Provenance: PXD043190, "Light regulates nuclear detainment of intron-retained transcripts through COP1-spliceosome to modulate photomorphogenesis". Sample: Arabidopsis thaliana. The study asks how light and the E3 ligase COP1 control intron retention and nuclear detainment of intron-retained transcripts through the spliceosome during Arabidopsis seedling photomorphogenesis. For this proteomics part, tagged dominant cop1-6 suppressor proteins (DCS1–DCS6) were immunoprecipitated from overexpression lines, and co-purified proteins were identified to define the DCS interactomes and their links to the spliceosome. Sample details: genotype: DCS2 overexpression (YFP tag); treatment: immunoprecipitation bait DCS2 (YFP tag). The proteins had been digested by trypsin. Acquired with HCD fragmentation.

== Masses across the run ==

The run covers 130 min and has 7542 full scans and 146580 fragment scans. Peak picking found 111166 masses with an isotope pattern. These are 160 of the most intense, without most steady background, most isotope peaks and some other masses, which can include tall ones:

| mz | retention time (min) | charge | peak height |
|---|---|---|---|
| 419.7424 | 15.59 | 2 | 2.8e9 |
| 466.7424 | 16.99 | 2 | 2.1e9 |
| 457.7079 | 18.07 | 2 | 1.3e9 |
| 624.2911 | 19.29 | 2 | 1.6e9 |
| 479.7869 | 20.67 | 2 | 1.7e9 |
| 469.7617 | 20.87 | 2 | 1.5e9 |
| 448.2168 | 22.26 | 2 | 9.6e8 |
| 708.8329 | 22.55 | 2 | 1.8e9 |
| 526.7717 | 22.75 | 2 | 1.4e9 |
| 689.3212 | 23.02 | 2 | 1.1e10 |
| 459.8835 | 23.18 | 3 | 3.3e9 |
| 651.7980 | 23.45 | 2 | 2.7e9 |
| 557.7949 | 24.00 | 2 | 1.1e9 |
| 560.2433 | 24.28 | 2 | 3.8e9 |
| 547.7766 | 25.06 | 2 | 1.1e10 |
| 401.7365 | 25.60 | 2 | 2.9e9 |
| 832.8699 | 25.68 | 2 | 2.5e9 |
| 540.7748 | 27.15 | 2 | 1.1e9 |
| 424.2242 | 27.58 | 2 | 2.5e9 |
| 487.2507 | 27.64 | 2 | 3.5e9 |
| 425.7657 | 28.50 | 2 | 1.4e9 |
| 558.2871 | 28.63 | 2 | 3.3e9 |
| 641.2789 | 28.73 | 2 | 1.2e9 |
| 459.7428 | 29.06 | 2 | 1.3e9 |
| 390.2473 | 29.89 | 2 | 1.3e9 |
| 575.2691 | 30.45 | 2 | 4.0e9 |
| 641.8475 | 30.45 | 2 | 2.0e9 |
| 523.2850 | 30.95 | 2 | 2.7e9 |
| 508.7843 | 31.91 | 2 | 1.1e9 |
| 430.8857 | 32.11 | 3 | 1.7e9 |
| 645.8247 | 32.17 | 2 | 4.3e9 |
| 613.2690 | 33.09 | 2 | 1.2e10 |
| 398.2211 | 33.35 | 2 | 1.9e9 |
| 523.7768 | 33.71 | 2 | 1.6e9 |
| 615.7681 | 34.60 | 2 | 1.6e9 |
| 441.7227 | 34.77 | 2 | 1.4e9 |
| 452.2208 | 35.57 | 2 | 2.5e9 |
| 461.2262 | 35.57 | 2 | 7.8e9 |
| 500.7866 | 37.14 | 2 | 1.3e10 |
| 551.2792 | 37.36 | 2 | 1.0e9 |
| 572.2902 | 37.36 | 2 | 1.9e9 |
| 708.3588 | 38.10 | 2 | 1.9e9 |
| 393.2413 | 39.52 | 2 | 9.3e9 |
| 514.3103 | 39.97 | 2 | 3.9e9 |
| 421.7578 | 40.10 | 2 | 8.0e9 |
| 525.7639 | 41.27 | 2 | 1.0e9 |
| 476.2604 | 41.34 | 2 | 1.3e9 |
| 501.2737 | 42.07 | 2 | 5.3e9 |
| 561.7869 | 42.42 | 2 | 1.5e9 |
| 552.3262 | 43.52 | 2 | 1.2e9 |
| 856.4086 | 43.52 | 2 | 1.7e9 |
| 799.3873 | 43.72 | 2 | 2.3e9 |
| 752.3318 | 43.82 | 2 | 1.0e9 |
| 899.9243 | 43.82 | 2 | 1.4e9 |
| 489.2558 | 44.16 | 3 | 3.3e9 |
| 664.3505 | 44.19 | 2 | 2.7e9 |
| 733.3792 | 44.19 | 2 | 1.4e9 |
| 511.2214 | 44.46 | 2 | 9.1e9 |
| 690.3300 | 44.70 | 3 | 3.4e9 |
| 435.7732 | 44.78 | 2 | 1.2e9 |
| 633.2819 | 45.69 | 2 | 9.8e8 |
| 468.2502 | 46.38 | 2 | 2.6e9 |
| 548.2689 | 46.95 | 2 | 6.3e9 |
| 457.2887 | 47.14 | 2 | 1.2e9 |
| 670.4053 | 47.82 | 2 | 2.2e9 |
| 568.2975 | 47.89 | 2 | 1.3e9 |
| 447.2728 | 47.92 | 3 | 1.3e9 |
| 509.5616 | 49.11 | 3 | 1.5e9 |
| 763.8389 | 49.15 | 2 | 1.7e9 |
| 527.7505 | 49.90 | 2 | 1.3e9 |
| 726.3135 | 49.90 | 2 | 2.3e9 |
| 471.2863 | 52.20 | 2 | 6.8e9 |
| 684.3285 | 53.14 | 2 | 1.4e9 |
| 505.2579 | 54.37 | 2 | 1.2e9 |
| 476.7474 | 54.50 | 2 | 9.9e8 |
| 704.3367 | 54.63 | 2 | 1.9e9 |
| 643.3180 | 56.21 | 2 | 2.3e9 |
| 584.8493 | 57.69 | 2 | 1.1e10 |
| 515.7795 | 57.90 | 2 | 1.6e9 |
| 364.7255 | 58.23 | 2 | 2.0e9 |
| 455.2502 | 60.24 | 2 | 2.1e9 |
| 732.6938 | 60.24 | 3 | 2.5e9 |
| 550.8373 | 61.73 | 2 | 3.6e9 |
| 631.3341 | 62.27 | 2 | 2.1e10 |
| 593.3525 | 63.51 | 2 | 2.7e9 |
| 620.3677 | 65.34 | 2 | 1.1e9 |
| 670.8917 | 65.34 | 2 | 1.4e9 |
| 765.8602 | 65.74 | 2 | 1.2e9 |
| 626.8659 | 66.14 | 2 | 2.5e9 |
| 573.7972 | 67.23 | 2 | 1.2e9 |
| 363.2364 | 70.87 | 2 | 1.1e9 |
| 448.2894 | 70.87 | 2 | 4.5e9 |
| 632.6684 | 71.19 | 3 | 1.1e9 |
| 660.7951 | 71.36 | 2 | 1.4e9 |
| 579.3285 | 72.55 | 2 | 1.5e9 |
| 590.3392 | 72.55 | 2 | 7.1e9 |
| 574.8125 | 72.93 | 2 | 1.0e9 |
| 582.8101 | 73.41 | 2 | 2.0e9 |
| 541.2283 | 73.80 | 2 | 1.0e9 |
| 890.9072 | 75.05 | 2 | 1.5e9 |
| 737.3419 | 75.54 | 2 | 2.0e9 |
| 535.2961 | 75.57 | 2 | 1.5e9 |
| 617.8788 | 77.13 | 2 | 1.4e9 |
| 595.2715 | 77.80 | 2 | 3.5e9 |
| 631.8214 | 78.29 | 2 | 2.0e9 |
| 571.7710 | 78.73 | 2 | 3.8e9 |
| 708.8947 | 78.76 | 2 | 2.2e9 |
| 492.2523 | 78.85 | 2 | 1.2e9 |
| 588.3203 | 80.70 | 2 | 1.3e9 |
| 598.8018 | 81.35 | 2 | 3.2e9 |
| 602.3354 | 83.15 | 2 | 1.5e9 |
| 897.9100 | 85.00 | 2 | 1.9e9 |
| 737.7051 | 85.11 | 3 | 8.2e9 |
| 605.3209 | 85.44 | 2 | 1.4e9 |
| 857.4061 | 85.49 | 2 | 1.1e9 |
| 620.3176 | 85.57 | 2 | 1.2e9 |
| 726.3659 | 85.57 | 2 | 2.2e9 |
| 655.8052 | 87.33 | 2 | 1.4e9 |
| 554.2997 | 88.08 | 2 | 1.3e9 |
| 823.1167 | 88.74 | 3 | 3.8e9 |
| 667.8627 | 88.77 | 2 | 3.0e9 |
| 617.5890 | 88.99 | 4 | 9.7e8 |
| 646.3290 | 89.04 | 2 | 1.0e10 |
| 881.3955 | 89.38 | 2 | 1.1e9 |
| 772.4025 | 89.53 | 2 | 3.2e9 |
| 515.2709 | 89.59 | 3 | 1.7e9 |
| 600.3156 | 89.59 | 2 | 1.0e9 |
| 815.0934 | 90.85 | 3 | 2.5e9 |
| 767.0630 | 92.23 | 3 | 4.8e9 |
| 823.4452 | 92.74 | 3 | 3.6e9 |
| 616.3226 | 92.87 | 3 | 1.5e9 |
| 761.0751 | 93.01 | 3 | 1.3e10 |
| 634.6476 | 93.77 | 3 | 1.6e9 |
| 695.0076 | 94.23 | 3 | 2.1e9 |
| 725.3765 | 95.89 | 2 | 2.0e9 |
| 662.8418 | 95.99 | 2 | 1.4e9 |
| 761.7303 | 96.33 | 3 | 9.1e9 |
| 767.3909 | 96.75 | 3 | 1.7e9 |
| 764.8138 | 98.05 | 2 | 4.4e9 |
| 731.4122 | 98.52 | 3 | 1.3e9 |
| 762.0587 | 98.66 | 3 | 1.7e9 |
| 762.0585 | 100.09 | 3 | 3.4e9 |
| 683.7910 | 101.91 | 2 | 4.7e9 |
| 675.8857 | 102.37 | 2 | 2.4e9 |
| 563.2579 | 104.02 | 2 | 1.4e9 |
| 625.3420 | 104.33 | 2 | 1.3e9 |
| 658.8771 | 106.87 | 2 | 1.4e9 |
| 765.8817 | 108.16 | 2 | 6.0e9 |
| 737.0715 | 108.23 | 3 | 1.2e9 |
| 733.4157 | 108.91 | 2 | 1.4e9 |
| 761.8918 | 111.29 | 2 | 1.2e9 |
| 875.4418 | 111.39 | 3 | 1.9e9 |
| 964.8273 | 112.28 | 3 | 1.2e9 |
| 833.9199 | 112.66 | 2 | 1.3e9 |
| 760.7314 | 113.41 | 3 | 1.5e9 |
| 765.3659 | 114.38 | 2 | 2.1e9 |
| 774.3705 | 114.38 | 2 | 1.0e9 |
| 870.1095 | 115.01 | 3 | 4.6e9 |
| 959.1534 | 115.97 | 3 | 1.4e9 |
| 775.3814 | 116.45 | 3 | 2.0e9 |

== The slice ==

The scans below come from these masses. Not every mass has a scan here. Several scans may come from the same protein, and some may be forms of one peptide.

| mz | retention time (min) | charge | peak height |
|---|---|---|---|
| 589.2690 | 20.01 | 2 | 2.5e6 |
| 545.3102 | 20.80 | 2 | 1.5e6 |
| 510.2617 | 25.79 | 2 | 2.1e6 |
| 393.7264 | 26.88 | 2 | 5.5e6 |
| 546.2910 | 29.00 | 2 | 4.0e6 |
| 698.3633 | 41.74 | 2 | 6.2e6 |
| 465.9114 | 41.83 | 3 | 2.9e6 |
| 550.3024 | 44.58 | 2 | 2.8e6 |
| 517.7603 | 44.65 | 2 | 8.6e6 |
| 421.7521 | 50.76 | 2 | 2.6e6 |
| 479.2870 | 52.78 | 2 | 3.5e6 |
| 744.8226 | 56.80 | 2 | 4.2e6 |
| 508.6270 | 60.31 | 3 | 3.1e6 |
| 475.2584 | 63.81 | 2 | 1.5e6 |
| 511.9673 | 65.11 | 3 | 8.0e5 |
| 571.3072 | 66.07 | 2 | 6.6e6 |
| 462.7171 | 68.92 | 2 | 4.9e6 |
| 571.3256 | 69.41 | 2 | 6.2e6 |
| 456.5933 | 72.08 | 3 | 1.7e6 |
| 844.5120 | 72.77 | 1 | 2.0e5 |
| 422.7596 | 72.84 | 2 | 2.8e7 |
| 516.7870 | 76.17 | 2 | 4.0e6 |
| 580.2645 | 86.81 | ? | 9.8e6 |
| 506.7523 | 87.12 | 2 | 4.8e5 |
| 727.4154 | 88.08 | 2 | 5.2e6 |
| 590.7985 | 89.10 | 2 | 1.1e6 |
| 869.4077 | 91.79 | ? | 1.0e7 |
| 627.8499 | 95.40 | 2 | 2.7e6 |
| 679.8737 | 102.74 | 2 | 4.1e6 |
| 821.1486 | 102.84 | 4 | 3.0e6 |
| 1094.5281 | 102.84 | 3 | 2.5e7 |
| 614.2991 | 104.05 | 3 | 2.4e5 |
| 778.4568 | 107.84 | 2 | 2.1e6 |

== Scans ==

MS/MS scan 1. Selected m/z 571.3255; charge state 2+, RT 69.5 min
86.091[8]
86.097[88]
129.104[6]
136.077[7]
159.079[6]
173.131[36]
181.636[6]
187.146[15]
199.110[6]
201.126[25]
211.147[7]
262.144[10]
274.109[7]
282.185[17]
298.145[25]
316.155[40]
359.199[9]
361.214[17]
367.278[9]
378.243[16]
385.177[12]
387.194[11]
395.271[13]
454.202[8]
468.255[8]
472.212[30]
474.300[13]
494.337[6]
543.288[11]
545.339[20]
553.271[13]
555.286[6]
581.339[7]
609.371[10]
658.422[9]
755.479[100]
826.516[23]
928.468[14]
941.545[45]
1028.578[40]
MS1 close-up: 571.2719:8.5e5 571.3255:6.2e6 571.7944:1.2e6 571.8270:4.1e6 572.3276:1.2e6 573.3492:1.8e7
Fragment ions:
imm. L/I: 86.097
y1-H2O: 129.104
a2: 173.131
b2: 201.126
int. PL: 211.147
y2: 262.144
int. SDA: 274.109
int. APL: 282.185
b3-H2O: 298.145
b3: 316.155
a4: 359.199
y3: 361.214
y7++: 378.243
b4: 387.194
int. PLAI: 395.271
y4: 474.300
y5: 545.339
int. PLAIVD: 609.371
y6: 658.422
y7: 755.479
y8: 826.516
y9: 941.545
y10: 1028.578
Candidate: LSDAPLAIVDK [99%]

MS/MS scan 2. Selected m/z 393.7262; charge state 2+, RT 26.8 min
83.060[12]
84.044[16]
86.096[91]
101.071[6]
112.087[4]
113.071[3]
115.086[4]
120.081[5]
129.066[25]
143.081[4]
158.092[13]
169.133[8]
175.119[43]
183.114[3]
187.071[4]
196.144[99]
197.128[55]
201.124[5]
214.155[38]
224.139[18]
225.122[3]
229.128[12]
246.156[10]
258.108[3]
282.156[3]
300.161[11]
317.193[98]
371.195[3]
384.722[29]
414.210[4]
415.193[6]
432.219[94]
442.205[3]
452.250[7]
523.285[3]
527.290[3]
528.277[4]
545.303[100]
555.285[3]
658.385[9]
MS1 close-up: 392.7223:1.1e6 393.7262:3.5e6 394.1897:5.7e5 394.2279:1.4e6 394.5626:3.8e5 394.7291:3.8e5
Fragment ions:
imm. Q-NH3: 84.044
imm. L/I: 86.096
a1: 101.071
imm. R-NH3: 112.087
int. AA-CO: 115.086
int. AA: 143.081
y1-NH3: 158.092
y1: 175.119
int. DA: 187.071
a2: 214.155
b2-H2O: 224.139
b2-NH3: 225.122
y2-NH3: 229.128
y2: 246.156
int. DAA: 258.108
y3: 317.193
int. LDAA: 371.195
parent-H2O++: 384.722
y4-H2O: 414.210
y4-NH3: 415.193
y4: 432.219
b4-H2O: 452.250
b5-H2O: 523.285
y5-H2O: 527.290
y5-NH3: 528.277
y5: 545.303
y6: 658.385
Candidate: QILDAAR [99%]

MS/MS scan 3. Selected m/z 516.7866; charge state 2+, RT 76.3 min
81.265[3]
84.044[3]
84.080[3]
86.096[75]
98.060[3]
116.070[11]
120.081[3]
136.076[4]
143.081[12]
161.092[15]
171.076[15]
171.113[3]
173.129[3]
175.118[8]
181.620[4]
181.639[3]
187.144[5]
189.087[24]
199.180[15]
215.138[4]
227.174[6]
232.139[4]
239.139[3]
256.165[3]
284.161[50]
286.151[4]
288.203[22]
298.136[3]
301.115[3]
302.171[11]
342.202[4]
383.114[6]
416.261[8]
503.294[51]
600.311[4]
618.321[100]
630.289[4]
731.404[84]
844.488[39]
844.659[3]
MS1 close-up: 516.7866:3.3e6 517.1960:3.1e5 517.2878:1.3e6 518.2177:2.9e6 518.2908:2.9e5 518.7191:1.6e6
Fragment ions:
imm. L/I: 86.096
a2: 161.092
b2-H2O: 171.076
y1: 175.118
int. TL-CO: 187.144
b2: 189.087
int. LL-CO: 199.180
int. TL: 215.138
int. LL: 227.174
y2: 232.139
b3-H2O: 284.161
y3-NH3: 286.151
b3: 302.171
int. LLD: 342.202
y4: 416.261
y5: 503.294
y6-H2O: 600.311
y6: 618.321
y7: 731.404
y8: 844.488
Candidate: STLLDSLAGR [99%]

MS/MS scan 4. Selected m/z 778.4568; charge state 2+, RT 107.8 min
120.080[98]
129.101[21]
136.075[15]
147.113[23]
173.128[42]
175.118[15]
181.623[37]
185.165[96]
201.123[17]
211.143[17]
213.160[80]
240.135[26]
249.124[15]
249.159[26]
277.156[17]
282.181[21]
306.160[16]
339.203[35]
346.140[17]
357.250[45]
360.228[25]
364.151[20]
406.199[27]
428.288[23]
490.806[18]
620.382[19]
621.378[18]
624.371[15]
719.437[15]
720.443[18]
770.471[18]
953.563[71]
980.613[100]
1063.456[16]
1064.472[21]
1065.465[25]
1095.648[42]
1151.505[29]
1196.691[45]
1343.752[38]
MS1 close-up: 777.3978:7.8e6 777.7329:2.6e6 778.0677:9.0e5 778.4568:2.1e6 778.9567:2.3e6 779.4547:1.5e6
Fragment ions:
imm. F: 120.080
y1-H2O: 129.101
y1: 147.113
a2: 185.165
int. PI: 211.143
b2: 213.160
int. FT: 249.124
int. LAP: 282.181
int. PIQ: 339.203
int. FTD-H2O: 346.140
y3: 357.250
b3: 360.228
int. FTD: 364.151
y4: 428.288
y9++: 490.806
int. PIQTLA: 624.371
y7: 770.471
y9: 980.613
y10: 1095.648
y11: 1196.691
y12: 1343.752
Candidate: LVFTDPIQTLAPIK [99%]

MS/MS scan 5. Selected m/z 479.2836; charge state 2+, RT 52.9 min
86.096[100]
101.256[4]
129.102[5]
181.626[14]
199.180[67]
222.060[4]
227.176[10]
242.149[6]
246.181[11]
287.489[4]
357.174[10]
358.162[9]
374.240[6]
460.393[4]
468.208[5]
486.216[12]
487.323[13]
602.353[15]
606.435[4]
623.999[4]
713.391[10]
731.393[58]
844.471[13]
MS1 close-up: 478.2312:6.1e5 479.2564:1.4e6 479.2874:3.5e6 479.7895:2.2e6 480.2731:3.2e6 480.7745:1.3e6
Fragment ions:
imm. L/I: 86.096
y1-H2O: 129.102
a2: 199.180
b2: 227.176
int. LQ: 242.149
y2: 246.181
int. DLQ: 357.174
int. IED: 358.162
y3: 374.240
int. EDLQ: 486.216
y4: 487.323
y5: 602.353
y6: 731.393
y7: 844.471
Candidate: LIEDLQVK [95%]

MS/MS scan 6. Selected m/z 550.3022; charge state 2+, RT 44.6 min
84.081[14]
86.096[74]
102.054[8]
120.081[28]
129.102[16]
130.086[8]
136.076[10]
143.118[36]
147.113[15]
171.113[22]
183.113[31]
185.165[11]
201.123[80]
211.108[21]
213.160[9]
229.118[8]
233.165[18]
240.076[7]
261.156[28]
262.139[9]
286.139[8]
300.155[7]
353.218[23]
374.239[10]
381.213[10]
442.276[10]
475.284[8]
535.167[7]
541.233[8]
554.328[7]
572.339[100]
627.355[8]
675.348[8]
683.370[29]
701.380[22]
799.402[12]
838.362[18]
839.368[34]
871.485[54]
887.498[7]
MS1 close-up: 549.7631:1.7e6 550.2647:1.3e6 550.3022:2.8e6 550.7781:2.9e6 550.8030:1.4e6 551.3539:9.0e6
Fragment ions:
imm. K-NH3: 84.081
imm. L/I: 86.096
a1: 102.054
y1-H2O: 129.102
y1-NH3: 130.086
int. GL-CO: 143.118
y1: 147.113
int. GL: 171.113
a2: 201.123
b2-H2O: 211.108
b2: 229.118
y2: 261.156
b3: 286.139
int. GLE: 300.155
y3: 374.239
b4-H2O: 381.213
y4: 475.284
y5-H2O: 554.328
y5: 572.339
y6-H2O: 683.370
y6: 701.380
y8: 871.485
Candidate: EVGLEPTINK [99%]

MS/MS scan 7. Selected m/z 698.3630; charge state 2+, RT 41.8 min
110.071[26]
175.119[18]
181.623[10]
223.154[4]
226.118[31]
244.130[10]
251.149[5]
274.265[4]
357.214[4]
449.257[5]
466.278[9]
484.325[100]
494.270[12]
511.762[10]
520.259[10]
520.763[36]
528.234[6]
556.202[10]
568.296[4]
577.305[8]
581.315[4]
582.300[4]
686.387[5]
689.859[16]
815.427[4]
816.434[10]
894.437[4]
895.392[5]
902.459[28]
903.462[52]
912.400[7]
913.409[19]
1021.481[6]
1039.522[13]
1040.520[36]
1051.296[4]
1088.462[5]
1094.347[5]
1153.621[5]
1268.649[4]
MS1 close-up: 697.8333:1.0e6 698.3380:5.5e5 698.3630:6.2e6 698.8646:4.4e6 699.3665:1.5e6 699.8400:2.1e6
Fragment ions:
imm. H: 110.071
y1: 175.119
int. LH-CO: 223.154
b3-H2O: 226.118
b3: 244.130
int. LH: 251.149
b4: 357.214
a5: 466.278
y4: 484.325
b5: 494.270
y9++: 520.259
y10-NH3++: 568.296
b6: 581.315
y6: 686.387
parent-NH3++: 689.859
y7: 815.427
y8: 902.459
b9: 912.400
y9: 1039.522
Candidate: GSVLHSESDPLVR [99%]

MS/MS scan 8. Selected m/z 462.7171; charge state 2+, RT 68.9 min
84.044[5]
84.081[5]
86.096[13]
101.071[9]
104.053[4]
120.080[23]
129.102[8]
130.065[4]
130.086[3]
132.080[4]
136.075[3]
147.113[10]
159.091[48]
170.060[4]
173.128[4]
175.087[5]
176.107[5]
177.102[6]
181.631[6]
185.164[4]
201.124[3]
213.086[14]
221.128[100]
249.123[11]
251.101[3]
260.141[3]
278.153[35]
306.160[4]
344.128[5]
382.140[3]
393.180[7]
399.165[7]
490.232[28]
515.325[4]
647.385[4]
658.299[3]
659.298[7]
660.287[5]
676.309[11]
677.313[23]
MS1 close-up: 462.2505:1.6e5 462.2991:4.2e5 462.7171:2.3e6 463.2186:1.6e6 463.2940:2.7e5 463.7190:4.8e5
Fragment ions:
imm. K-NH3: 84.081
imm. M: 104.053
imm. F: 120.080
y1-H2O: 129.102
y1-NH3: 130.086
y1: 147.113
imm. W: 159.091
int. PD: 213.086
a2: 221.128
b2: 249.123
y2-H2O: 260.141
y2: 278.153
int. PDM: 344.128
y3: 393.180
int. WPD: 399.165
y4: 490.232
y5-H2O: 658.299
y5: 676.309
Candidate: TFWPDMK [99%]

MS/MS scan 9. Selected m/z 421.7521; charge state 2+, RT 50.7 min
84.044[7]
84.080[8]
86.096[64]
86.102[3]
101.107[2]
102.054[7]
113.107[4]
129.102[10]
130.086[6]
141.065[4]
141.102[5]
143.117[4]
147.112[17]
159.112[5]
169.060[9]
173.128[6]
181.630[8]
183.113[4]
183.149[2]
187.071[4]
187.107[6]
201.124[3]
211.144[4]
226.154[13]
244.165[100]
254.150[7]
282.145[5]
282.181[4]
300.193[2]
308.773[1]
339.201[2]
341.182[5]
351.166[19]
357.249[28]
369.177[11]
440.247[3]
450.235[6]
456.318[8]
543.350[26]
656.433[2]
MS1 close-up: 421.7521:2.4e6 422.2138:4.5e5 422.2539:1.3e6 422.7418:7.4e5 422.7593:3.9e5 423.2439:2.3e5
Fragment ions:
imm. E-H2O: 84.044
imm. K-NH3: 84.080
imm. L/I: 86.096
imm. K: 101.107
a1: 102.054
y1-H2O: 129.102
y1-NH3: 130.086
y1: 147.112
int. SV-CO: 159.112
b2-H2O: 169.060
int. LS-CO: 173.128
int. LS-H2O: 183.113
int. LP-CO: 183.149
b2: 187.071
int. SV: 187.107
int. LS: 201.124
int. LP: 211.144
y2-H2O: 226.154
y2: 244.165
b3-H2O: 282.145
int. LSV-H2O: 282.181
int. LSV: 300.193
y3: 357.249
b4-H2O: 369.177
y4: 456.318
y5: 543.350
y6: 656.433
Candidate: EGLSVLPK [98%]

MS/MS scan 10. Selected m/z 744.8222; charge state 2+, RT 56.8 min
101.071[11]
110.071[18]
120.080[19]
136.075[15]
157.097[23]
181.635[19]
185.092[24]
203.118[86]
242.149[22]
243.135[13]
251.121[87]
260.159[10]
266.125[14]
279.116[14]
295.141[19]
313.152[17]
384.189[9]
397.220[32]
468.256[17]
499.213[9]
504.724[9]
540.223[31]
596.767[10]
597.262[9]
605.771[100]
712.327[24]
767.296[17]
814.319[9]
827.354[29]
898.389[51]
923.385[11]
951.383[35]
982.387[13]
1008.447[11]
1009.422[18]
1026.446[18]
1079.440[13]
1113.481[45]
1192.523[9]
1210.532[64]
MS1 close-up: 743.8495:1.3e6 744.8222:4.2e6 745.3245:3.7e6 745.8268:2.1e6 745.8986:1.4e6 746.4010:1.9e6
Fragment ions:
imm. Q: 101.071
imm. H: 110.071
imm. F: 120.080
int. PS-CO: 157.097
int. PS: 185.092
y2-H2O: 242.149
y2-NH3: 243.135
a2: 251.121
y2: 260.159
int. HQ: 266.125
b2: 279.116
int. PSQ-H2O: 295.141
int. PSQ: 313.152
int. PSQA: 384.189
y3: 397.220
y4: 468.256
int. PSQAD: 499.213
y9-H2O++: 504.724
y11-H2O++: 596.767
y11-NH3++: 597.262
y11++: 605.771
y6: 712.327
y7: 827.354
y8: 898.389
y9-H2O: 1008.447
y9-NH3: 1009.422
y9: 1026.446
y10: 1113.481
y11-H2O: 1192.523
y11: 1210.532
Candidate: FMPSQADDEAHQL [99%]

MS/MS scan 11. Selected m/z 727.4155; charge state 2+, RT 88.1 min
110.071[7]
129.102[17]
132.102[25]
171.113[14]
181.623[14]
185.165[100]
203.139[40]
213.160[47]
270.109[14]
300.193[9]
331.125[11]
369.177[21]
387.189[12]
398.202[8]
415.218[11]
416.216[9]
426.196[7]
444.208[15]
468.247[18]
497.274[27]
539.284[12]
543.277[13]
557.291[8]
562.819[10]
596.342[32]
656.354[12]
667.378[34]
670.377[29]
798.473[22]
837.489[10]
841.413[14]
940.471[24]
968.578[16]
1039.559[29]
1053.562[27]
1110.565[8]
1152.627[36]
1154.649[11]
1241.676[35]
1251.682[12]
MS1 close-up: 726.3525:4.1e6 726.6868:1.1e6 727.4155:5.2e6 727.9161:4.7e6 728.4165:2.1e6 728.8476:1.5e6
Fragment ions:
y1: 132.102
int. GI: 171.113
a2: 185.165
y2: 203.139
b2: 213.160
int. PGD: 270.109
b3: 300.193
int. SDAG: 331.125
int. PGDV: 369.177
int. KPGD: 398.202
b4: 415.218
b5-H2O: 468.247
int. PGDVVA: 539.284
b6: 543.277
y7: 670.377
y8: 798.473
y10: 968.578
b11: 1053.562
b12: 1152.627
y12: 1154.649
y13: 1241.676
Candidate: LVSDAGIKPGDVVAL [99%]

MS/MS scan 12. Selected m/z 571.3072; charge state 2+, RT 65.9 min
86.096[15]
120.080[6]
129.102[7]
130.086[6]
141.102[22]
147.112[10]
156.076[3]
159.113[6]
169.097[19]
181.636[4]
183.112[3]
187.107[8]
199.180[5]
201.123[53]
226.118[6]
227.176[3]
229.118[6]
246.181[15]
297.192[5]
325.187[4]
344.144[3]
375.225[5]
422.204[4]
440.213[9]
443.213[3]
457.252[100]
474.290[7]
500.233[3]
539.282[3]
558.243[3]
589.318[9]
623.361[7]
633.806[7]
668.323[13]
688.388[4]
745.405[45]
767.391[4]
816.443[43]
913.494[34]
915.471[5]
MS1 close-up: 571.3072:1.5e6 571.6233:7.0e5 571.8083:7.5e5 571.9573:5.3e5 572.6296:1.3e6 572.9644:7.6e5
Fragment ions:
imm. L/I: 86.096
y1-H2O: 129.102
y1-NH3: 130.086
int. PA-CO: 141.102
y1: 147.112
int. PA: 169.097
a2: 201.123
int. PAG: 226.118
b2: 229.118
y2: 246.181
int. PAGV: 325.187
int. DVE: 344.144
y3: 375.225
int. PAGVD: 440.213
int. VDVE: 443.213
y9++: 457.252
y4: 474.290
int. PAGVDV: 539.282
y5: 589.318
b7: 668.323
y6: 688.388
y7: 745.405
b8: 767.391
y8: 816.443
y9: 913.494
Candidate: DLPAGVDVEVK [99%]

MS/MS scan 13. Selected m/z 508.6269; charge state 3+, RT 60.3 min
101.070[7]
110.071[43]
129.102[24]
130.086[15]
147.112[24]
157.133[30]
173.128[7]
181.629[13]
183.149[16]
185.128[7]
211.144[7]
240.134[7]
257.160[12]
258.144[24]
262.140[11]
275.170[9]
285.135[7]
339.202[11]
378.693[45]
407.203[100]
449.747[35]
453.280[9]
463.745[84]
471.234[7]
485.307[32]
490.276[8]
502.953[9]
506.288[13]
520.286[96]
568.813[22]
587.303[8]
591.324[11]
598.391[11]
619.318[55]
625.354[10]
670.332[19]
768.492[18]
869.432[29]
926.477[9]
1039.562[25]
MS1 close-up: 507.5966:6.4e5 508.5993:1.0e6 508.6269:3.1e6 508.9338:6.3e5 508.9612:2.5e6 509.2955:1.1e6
Fragment ions:
imm. Q: 101.070
imm. H: 110.071
y1-H2O: 129.102
y1-NH3: 130.086
y1: 147.112
int. LP-CO: 183.149
int. LP: 211.144
y2-H2O: 257.160
y2-NH3: 258.144
y2: 275.170
int. PIQ: 339.202
b6++: 378.693
b7++: 407.203
y8++: 453.280
b8++: 463.745
y4: 485.307
b4: 490.276
parent-NH3+++: 502.953
b9++: 520.286
b10++: 568.813
a5: 591.324
y5: 598.391
b5: 619.318
b11++: 625.354
y7: 768.492
b8: 926.477
b9: 1039.562
Candidate: RVSFEHGLLPIQK [99%]

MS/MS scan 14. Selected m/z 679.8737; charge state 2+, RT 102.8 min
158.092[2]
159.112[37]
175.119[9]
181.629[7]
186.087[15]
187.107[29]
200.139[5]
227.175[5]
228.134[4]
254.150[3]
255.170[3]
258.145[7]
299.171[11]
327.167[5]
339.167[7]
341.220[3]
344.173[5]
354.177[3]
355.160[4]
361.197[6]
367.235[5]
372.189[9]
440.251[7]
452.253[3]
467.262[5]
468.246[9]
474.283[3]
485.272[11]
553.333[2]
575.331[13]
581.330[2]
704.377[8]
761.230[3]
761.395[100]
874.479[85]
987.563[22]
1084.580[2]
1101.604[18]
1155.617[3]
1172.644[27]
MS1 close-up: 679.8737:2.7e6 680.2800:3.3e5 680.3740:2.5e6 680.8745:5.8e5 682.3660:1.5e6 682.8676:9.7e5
Fragment ions:
y1-NH3: 158.092
a2: 159.112
y1: 175.119
int. AN: 186.087
b2: 187.107
int. NL-CO: 200.139
int. LL: 227.175
int. NL: 228.134
b3: 258.145
int. ANL: 299.171
int. NLL: 341.220
y2-NH3: 344.173
b4-H2O: 354.177
b4-NH3: 355.160
y2: 361.197
b4: 372.189
b5-H2O: 467.262
b5-NH3: 468.246
y3: 474.283
b5: 485.272
y4: 575.331
b6-NH3: 581.330
y5: 704.377
y6: 761.395
y7: 874.479
y8: 987.563
y9-NH3: 1084.580
y9: 1101.604
y10-NH3: 1155.617
y10: 1172.644
Candidate: SVANLLGETIWR [99%]

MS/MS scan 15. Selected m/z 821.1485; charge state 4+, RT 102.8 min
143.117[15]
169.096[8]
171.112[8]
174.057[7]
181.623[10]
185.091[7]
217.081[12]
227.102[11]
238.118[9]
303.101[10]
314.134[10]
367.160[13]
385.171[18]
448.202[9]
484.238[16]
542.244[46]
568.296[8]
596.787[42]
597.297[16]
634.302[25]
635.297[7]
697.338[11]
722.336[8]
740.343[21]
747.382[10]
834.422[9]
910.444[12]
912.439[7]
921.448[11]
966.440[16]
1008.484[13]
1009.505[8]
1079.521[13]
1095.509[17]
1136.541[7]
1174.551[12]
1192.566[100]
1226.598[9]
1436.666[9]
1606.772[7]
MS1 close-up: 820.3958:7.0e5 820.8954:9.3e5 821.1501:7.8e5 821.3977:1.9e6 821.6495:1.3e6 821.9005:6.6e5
Fragment ions:
a2: 143.117
int. PA: 169.096
b2: 171.112
int. PS: 185.091
int. DT: 217.081
int. PE: 227.102
int. PDT: 314.134
int. EPAS: 385.171
y4: 448.202
b5: 484.238
int. PDTLD: 542.244
int. PEILD: 568.296
y12++: 596.787
y6: 634.302
int. PEILDE: 697.338
y7: 747.382
y8: 834.422
b9: 910.444
y9: 921.448
y10: 1008.484
y11: 1095.509
b11: 1136.541
y12-H2O: 1174.551
y12: 1192.566
b15: 1606.772
Candidate: AVPDTLDPTPEILDEPASEVPSSSSISVDADK [90%]

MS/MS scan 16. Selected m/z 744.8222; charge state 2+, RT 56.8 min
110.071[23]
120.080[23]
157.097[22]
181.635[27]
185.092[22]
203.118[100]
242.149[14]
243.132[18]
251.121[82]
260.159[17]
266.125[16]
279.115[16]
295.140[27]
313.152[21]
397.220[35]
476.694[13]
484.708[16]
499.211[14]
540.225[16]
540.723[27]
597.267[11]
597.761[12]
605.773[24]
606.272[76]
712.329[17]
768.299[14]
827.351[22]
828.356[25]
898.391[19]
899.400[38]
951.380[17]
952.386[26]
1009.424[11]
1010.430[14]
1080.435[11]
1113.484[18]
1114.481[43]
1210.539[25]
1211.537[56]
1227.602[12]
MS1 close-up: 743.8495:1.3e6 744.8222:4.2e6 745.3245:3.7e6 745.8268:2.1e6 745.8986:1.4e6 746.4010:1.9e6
The same precursor as scan 10 and at about the same time. The peaks in common include that scan's y2, y3, y6, y7, y8, y10, y11 and y11++.
Fragment ions:
imm. H: 110.071
imm. F: 120.080
y2-H2O: 242.149
y2-NH3: 243.132
a2: 251.121
y2: 260.159
b2: 279.115
int. PSQ-H2O: 295.140
int. PSQ: 313.152
y3: 397.220
y11-NH3++: 597.267
y11++: 605.773
y6: 712.329
y7: 827.351
y8: 898.391
y9-NH3: 1009.424
y9-NH3 isotope: 1010.430
y10: 1113.484
y11: 1210.539
Candidate: FMPSQADDEAHQL [99%]

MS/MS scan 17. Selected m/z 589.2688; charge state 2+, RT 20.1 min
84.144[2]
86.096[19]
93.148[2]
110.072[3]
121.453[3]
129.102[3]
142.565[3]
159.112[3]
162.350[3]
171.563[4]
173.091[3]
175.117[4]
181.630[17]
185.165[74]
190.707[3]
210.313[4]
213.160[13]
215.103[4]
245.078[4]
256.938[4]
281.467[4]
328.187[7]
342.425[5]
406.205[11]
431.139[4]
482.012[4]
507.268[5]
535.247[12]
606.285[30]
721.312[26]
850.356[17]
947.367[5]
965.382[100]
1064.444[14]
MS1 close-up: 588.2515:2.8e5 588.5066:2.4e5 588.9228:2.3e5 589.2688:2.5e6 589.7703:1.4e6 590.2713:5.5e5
Fragment ions:
imm. L/I: 86.096
y1: 175.117
a2: 185.165
b2: 213.160
int. VD: 215.103
int. DE: 245.078
b3: 328.187
y4: 406.205
int. DEDA: 431.139
y5: 535.247
y6: 606.285
y7: 721.312
y8: 850.356
y9-H2O: 947.367
y9: 965.382
y10: 1064.444
Candidate: LVDEDAESSGR [99%]

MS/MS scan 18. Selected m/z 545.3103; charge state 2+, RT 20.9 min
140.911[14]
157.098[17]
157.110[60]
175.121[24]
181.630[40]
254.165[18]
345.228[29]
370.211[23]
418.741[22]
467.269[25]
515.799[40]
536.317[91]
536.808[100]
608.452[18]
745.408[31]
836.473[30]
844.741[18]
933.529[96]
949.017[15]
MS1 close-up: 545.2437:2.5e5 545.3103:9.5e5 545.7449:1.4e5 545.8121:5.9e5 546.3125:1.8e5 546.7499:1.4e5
Fragment ions:
y1-H2O: 157.110
y1: 175.121
b2: 254.165
y3: 345.228
y7++: 370.211
y8++: 418.741
y9++: 467.269
parent-H2O++: 536.317
parent-NH3++: 536.808
b7: 745.408
y8: 836.473
y9: 933.529
Candidate: RPPPPAEIGR [98%]

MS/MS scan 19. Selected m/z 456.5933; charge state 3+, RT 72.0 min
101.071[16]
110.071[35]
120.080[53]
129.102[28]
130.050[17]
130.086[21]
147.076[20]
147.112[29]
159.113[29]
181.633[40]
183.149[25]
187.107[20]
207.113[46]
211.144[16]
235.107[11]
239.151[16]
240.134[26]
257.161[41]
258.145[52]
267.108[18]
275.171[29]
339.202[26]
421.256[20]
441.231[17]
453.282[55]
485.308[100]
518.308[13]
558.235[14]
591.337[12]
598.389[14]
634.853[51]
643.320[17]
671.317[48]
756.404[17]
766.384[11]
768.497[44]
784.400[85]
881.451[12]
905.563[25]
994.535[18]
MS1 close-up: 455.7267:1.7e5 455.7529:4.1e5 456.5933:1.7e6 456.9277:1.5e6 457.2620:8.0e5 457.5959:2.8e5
Compared with scan 13, the neutral mass is about 156.10 Da lighter. Recurring here: that scan's y1, y2, y4, y5, y7 and y8++.
Fragment ions:
imm. Q: 101.071
imm. H: 110.071
imm. F: 120.080
y1-H2O: 129.102
y1-NH3: 130.086
y1: 147.112
a2: 159.113
int. LP-CO: 183.149
b2: 187.107
int. SF-CO: 207.113
int. LP: 211.144
int. SF: 235.107
y2-H2O: 257.161
y2-NH3: 258.145
int. EH: 267.108
y2: 275.171
int. PIQ: 339.202
int. HGLL: 421.256
y8++: 453.282
y4: 485.308
y10++: 591.337
y5: 598.389
y11++: 634.853
y7: 768.497
y8: 905.563
Candidate: VSFEHGLLPIQK [99%]

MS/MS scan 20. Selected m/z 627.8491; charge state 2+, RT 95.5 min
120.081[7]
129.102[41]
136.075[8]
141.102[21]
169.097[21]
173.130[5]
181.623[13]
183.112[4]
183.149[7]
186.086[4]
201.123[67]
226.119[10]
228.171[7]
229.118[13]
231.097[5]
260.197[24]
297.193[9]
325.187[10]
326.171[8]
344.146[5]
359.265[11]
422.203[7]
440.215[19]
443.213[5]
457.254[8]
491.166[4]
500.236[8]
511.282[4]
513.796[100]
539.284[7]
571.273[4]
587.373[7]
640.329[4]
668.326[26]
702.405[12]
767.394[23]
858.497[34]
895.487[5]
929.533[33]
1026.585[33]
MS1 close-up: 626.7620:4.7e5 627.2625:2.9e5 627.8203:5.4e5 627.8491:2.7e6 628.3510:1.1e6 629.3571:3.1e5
Against scan 12, this peptide measures about 113.08 Da heavier. Recurring here: scan 12's b2, b7 and b8. Shifted by that mass: that scan's y1 to 260.197 (y2 here), y2 to 359.265 (y3 here), y4 to 587.373 (y5 here), y5 to 702.405 (y6 here), y7 to 858.497 (y8 here).
Fragment ions:
int. PA-CO: 141.102
int. PA: 169.097
a2: 201.123
int. PAG: 226.119
int. VK: 228.171
b2: 229.118
y2: 260.197
int. PAGV: 325.187
b3: 326.171
int. DVE: 344.146
y3: 359.265
int. PAGVD: 440.215
int. VDVE: 443.213
y10++: 513.796
int. PAGVDV: 539.284
y5: 587.373
a7: 640.329
b7: 668.326
y6: 702.405
b8: 767.394
y8: 858.497
y9: 929.533
y10: 1026.585
Candidate: DLPAGVDVEVKL [99%]

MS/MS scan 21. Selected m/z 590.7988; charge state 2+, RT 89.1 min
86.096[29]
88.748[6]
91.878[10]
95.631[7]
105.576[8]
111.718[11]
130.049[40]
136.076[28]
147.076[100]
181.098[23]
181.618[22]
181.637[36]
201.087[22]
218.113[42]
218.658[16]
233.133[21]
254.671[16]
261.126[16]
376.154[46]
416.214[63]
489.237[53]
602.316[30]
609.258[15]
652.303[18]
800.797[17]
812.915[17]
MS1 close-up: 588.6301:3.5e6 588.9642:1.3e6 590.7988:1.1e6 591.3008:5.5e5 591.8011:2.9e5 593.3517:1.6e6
Fragment ions:
imm. L/I: 86.096
y1-NH3: 130.049
imm. Y: 136.076
y1: 147.076
y2-NH3: 201.087
y2: 218.113
a2: 233.133
b2: 261.126
b3: 376.154
y4: 416.214
b4: 489.237
b5: 602.316
Candidate: M[+15.9949]IDILYPTAQ [99%]

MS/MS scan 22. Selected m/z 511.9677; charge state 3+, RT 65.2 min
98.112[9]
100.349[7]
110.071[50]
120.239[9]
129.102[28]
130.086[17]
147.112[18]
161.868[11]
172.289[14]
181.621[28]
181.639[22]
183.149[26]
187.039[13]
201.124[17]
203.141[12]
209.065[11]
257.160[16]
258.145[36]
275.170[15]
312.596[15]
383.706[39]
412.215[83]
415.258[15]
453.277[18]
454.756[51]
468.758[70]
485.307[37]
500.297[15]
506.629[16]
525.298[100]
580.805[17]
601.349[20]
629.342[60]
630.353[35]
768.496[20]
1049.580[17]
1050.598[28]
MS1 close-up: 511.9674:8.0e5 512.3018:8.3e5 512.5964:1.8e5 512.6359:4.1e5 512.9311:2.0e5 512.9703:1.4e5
Fragment ions:
imm. H: 110.071
y1-H2O: 129.102
y1-NH3: 130.086
y1: 147.112
y2-H2O: 257.160
y2-NH3: 258.145
y2: 275.170
b6++: 383.706
b7++: 412.215
y8++: 453.277
b8++: 468.758
y4: 485.307
b4: 500.297
b9++: 525.298
a5: 601.349
b5: 629.342
y7: 768.496
b9: 1049.580
Candidate: RVPFEHGLLPIQK [99%]

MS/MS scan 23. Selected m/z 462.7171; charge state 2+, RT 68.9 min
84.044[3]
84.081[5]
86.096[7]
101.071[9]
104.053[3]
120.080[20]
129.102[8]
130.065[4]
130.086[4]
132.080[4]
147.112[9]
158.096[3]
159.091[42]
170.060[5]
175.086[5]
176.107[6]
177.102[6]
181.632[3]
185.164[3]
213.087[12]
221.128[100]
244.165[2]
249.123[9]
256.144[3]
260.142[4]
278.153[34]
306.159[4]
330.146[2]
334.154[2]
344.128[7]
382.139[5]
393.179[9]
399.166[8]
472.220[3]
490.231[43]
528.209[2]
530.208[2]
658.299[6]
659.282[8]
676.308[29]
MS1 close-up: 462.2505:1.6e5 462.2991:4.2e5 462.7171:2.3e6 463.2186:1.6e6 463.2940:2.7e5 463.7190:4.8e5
Same precursor as scan 8 and at about the same time. The peaks in common include that scan's b2, y1, y2, y3, y4 and y5.
Fragment ions:
imm. K-NH3: 84.081
imm. M: 104.053
imm. F: 120.080
y1-H2O: 129.102
y1-NH3: 130.086
y1: 147.112
imm. W: 159.091
int. PD: 213.087
a2: 221.128
b2: 249.123
y2-H2O: 260.142
y2: 278.153
int. FW-CO: 306.159
y5-NH3++: 330.146
int. FW: 334.154
int. PDM: 344.128
y3: 393.179
int. WPD: 399.166
y4-H2O: 472.220
y4: 490.231
int. WPDM: 530.208
y5-H2O: 658.299
y5-NH3: 659.282
y5: 676.308
Candidate: TFWPDMK [99%]

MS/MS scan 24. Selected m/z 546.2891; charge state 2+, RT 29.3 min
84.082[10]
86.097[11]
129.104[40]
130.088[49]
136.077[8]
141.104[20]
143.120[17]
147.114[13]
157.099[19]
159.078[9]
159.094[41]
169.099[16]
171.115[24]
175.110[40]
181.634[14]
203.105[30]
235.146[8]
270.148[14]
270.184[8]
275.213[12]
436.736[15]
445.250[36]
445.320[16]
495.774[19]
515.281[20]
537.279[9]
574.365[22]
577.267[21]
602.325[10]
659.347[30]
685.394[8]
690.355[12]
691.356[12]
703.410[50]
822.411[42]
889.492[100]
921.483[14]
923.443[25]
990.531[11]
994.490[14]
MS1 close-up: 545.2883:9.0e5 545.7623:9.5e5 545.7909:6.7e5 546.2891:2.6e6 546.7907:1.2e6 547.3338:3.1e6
Fragment ions:
imm. K-NH3: 84.082
y1-H2O: 129.104
y1-NH3: 130.088
imm. Y: 136.077
a2: 143.120
y1: 147.114
b2: 171.115
b3: 270.184
y6: 602.325
y7: 659.347
y8: 822.411
y9: 921.483
Candidate: AVVYGPEASAK [95%]
Likely also present: TTWEEGLKK (2+, m/z 546.29): b2 203.105, y2 275.213, y4 445.320, y5 574.365, y6 703.410, y7 889.492

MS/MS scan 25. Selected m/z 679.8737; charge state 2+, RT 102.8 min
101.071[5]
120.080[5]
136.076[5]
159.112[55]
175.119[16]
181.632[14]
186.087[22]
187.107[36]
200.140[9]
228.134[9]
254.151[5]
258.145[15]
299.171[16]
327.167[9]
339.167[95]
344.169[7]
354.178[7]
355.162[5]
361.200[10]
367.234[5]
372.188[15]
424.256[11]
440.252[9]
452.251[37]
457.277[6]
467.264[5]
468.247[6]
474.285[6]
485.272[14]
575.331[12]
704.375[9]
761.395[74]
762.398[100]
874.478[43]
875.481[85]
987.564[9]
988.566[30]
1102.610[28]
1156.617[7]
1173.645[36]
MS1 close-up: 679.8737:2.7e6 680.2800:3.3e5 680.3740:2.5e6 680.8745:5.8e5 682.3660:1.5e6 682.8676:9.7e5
The same precursor as scan 14 and at about the same time. Recurring here: that scan's y1, y2, y3, y4, y5, y6, y7 and y8.
Fragment ions:
a2: 159.112
y1: 175.119
b2: 187.107
b3: 258.145
int. ANL: 299.171
y2-NH3: 344.169
b4-H2O: 354.178
b4-NH3: 355.162
y2: 361.200
b4: 372.188
a5: 457.277
b5-H2O: 467.264
b5-NH3: 468.247
y3: 474.285
b5: 485.272
y4: 575.331
y5: 704.375
y6: 761.395
y7: 874.478
y8: 987.564
Candidate: SVANLLGETIWR [99%]

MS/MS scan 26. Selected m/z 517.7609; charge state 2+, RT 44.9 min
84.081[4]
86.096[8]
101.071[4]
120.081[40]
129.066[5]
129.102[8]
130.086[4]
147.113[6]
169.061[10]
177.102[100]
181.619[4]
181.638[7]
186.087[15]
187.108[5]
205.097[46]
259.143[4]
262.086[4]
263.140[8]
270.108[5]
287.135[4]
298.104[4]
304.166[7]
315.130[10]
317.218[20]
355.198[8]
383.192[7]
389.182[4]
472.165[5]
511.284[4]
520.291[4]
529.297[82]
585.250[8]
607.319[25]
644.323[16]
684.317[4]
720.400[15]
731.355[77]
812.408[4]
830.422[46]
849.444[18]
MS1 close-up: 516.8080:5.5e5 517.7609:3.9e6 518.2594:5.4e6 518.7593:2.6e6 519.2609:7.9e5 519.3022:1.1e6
Fragment ions:
imm. K-NH3: 84.081
imm. L/I: 86.096
imm. F: 120.081
y1-H2O: 129.102
y1-NH3: 130.086
y1: 147.113
a2: 177.102
int. VS: 187.108
b2: 205.097
int. PDG: 270.108
b3: 304.166
y3: 317.218
int. PDGI: 383.192
y5-H2O: 511.284
y5: 529.297
y6: 644.323
y7: 731.355
y8-H2O: 812.408
y8: 830.422
Candidate: GFVSDPDGIK [99%]

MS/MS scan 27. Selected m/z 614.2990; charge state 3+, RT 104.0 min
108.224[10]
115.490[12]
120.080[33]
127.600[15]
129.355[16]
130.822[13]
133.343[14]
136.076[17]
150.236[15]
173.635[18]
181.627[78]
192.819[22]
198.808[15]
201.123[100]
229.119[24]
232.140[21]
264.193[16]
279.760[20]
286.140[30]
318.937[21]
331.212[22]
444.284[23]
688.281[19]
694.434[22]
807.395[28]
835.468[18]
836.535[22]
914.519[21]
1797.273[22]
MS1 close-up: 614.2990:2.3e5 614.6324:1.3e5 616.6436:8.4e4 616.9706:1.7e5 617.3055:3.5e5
Fragment ions:
imm. F: 120.080
imm. Y: 136.076
a2: 201.123
b2: 229.119
y2: 232.140
b3: 286.140
y3: 331.212
y4: 444.284
y6: 694.434
y8: 914.519
Candidate: DIGYFDTDGYLHLVGR [90%]

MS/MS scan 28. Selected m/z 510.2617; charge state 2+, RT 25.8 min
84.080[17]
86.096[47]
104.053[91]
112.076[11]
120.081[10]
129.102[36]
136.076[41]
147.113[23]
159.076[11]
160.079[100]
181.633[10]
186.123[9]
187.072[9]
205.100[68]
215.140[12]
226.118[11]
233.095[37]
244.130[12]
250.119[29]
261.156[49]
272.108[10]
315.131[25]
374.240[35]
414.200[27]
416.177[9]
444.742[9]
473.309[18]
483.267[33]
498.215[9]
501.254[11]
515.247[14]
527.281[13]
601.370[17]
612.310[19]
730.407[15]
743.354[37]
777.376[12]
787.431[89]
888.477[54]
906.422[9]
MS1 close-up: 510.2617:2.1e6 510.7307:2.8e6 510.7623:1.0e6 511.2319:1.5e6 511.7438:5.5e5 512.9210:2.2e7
Fragment ions:
imm. K-NH3: 84.080
imm. L/I: 86.096
imm. M: 104.053
y1-H2O: 129.102
y1: 147.113
int. TG: 159.076
int. GE: 187.072
a2: 205.100
b2: 233.095
y2-NH3: 244.130
y2: 261.156
b3-H2O: 272.108
int. GEQ: 315.131
y3: 374.240
int. GEQV: 414.200
int. TGEQ: 416.177
y8++: 444.742
y4: 473.309
parent-H2O++: 501.254
y5: 601.370
y6: 730.407
y7: 787.431
y8: 888.477
Candidate: MTGEQVINK [99%]

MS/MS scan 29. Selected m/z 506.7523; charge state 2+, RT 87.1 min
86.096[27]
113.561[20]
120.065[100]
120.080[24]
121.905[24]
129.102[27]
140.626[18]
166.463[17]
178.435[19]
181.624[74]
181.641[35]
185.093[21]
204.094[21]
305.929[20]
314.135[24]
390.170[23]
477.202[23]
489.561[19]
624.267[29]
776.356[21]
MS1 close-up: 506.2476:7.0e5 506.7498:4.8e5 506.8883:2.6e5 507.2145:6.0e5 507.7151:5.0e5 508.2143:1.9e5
Fragment ions:
imm. L/I: 86.096
y1: 120.065
imm. F: 120.080
b2: 185.093
b3: 314.135
int. PEY: 390.170
b4: 477.202
b5: 624.267
b7-H2O: 776.356
Candidate: SPEYFIGVT [99%]

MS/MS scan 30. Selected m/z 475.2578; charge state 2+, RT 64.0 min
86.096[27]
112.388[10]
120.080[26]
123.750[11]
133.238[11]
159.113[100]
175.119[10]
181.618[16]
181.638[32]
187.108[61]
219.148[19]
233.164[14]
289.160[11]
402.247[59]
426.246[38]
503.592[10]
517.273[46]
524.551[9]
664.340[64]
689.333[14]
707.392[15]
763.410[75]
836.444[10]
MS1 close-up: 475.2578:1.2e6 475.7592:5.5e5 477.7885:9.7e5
Fragment ions:
imm. L/I: 86.096
imm. F: 120.080
a2: 159.113
y1: 175.119
b2: 187.108
y3: 289.160
y4: 402.247
y5: 517.273
y6: 664.340
y7: 763.410
Candidate: SVVFDLGGR [99%]

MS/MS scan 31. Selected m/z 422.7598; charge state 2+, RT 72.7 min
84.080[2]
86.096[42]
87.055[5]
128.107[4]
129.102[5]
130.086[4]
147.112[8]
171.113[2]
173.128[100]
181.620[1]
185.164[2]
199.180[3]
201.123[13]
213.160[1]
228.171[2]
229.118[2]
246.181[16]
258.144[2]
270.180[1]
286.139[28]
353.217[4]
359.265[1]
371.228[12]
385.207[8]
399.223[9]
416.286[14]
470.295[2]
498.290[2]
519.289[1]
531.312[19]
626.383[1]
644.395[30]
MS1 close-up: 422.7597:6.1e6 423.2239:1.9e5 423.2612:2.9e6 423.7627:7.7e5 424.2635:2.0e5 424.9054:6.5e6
Fragment ions:
imm. K-NH3: 84.080
imm. L/I: 86.096
y1-H2O: 129.102
y1-NH3: 130.086
y1: 147.112
int. GL: 171.113
a2: 173.128
int. LV-CO: 185.164
b2: 201.123
int. LV: 213.160
y2-H2O: 228.171
int. ID: 229.118
y2: 246.181
int. GLV: 270.180
int. IDG: 286.139
y3: 359.265
int. DGLV: 385.207
int. LIDG: 399.223
y4: 416.286
y5: 531.312
y6-H2O: 626.383
y6: 644.395
Candidate: SLIDGLVK [99%]

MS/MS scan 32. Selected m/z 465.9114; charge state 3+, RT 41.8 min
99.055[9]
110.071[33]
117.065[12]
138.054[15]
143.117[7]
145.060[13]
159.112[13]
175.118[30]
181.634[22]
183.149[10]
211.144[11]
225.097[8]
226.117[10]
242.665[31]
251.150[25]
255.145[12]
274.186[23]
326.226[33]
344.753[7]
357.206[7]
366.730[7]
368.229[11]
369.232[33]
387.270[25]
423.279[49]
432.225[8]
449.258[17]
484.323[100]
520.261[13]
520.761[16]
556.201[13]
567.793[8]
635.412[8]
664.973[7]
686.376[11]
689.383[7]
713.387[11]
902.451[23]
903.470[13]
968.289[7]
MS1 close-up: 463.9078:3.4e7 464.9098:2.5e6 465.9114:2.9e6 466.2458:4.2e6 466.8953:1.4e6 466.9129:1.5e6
Same neutral mass as scan 7, at another charge and at about the same time. Recurring here: that scan's y1, y4, y6, y8 and y9++.
Fragment ions:
imm. H: 110.071
a2: 117.065
b2: 145.060
y1: 175.118
int. PL-CO: 183.149
int. PL: 211.144
int. HS: 225.097
b3-H2O: 226.117
y4++: 242.665
int. LH: 251.150
y2: 274.186
y3: 387.270
y4: 484.323
y9++: 520.261
y9++ isotope: 520.761
y10-H2O++: 567.793
y6: 686.376
y8: 902.451
Candidate: GSVLHSESDPLVR [99%]

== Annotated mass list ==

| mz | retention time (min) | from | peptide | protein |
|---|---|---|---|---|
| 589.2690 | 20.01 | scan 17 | LVDEDAESSGR | ARM repeat superfamily protein (F4HNZ9) |
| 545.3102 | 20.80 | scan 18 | RPPPPAEIGR | ABCG12 |
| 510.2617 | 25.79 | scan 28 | MTGEQVINK | ABCG12 |
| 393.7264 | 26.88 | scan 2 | QILDAAR | RPS10 |
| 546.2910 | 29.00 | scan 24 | AVVYGPEASAK | CBP60B |
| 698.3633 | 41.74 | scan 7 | GSVLHSESDPLVR | TBCC domain-containing protein 1 (A0A178VHF8) |
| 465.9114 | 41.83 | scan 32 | GSVLHSESDPLVR | TBCC domain-containing protein 1 (A0A178VHF8) |
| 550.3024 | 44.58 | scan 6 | EVGLEPTINK | TBCC domain-containing protein 1 (A0A178VHF8) |
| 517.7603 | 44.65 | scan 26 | GFVSDPDGIK | SNAT2 |
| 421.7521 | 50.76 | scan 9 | EGLSVLPK | P4H5 (or a close relative) |
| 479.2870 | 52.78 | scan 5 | LIEDLQVK | SNAT2 |
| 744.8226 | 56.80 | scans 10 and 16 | FMPSQADDEAHQL | TBCC domain-containing protein 1 (A0A178VHF8) |
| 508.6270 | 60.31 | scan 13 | RVSFEHGLLPIQK | TBCC domain-containing protein 1 (A0A178VHF8) |
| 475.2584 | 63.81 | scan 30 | SVVFDLGGR | hypothetical protein (A0A7G2DQB0) |
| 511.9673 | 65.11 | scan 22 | RVPFEHGLLPIQK | a variant or close relative of TBCC domain-containing protein 1 (A0A178VHF8) |
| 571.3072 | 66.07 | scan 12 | DLPAGVDVEVK | RPS10 |
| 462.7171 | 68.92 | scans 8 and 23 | TFWPDMK | AAE3 |
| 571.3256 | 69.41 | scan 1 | LSDAPLAIVDK | PRS5 (or a close relative) |
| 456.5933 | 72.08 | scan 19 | VSFEHGLLPIQK | TBCC domain-containing protein 1 (A0A178VHF8) |
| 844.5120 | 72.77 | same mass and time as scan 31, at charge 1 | SLIDGLVK | RPL27 |
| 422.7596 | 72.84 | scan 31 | SLIDGLVK | RPL27 |
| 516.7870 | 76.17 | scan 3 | STLLDSLAGR | ABCG12 (or a close relative) |
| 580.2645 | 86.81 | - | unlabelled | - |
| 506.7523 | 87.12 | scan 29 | SPEYFIGVT | hypothetical protein (A0A7G2DQB0) |
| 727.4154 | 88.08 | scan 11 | LVSDAGIKPGDVVAL | AAE3 |
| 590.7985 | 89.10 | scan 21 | M[+15.9949]IDILYPTAQ | RPS10 |
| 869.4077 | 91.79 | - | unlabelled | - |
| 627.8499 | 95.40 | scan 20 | DLPAGVDVEVKL | RPS10 |
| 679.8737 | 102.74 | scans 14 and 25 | SVANLLGETIWR | PRS5 (or a close relative) |
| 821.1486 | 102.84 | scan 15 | AVPDTLDPTPEILDEPASEVPSSSSISVDADK | RPS10 |
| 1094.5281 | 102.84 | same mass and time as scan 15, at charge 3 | AVPDTLDPTPEILDEPASEVPSSSSISVDADK | RPS10 |
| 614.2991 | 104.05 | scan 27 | DIGYFDTDGYLHLVGR | AAE3 |
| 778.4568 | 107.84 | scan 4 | LVFTDPIQTLAPIK | a variant or close relative of TBCC domain-containing protein 1 (A0A178VHF8) |

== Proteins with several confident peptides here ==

- Scans 1, 14 and 25: 2 peptides of Ribose-phosphate pyrophosphokinase 5, chloroplastic (PRS5, O64888). These scans cover residues 259-269 and 365-376 of its 394 residues. Each could also come from a close relative.
- Scans 2, 12, 15, 20 and 21: 5 peptides of Small ribosomal subunit protein uS10c (RPS10, Q9LK61). These scans cover residues 57-88, 113-119, 162-171 and 180-191 of its 191 residues.
- Scans 3, 18 and 28: 3 peptides of ABC transporter G family member 12 (ABCG12, Q9C8K2). These scans cover residues 11-20, 69-78 and 588-596 of its 687 residues. 1 of the peptides could also come from a close relative.
- Scans 4, 6, 7, 10, 13, 16, 19, 22 and 32: 7 peptides of TBCC domain-containing protein 1 (AXX17_At3g52470, A0A178VHF8) or of its close relatives.
- Scans 5 and 26: 2 peptides of GCN5-related N-acetyltransferase 1, chloroplastic (SNAT2, Q9C666). These scans cover residues 148-155 and 176-185 of its 197 residues.
- Scans 8, 11, 23 and 27: 3 peptides of Oxalate--CoA ligase (AAE3, Q9SMT7). These scans cover residues 47-61, 244-250 and 394-409 of its 514 residues.
- Scans 29 and 30: 2 peptides of hypothetical protein (AT9943_LOCUS201, A0A7G2DQB0). These scans cover residues 59-67 and 252-260 of its 434 residues.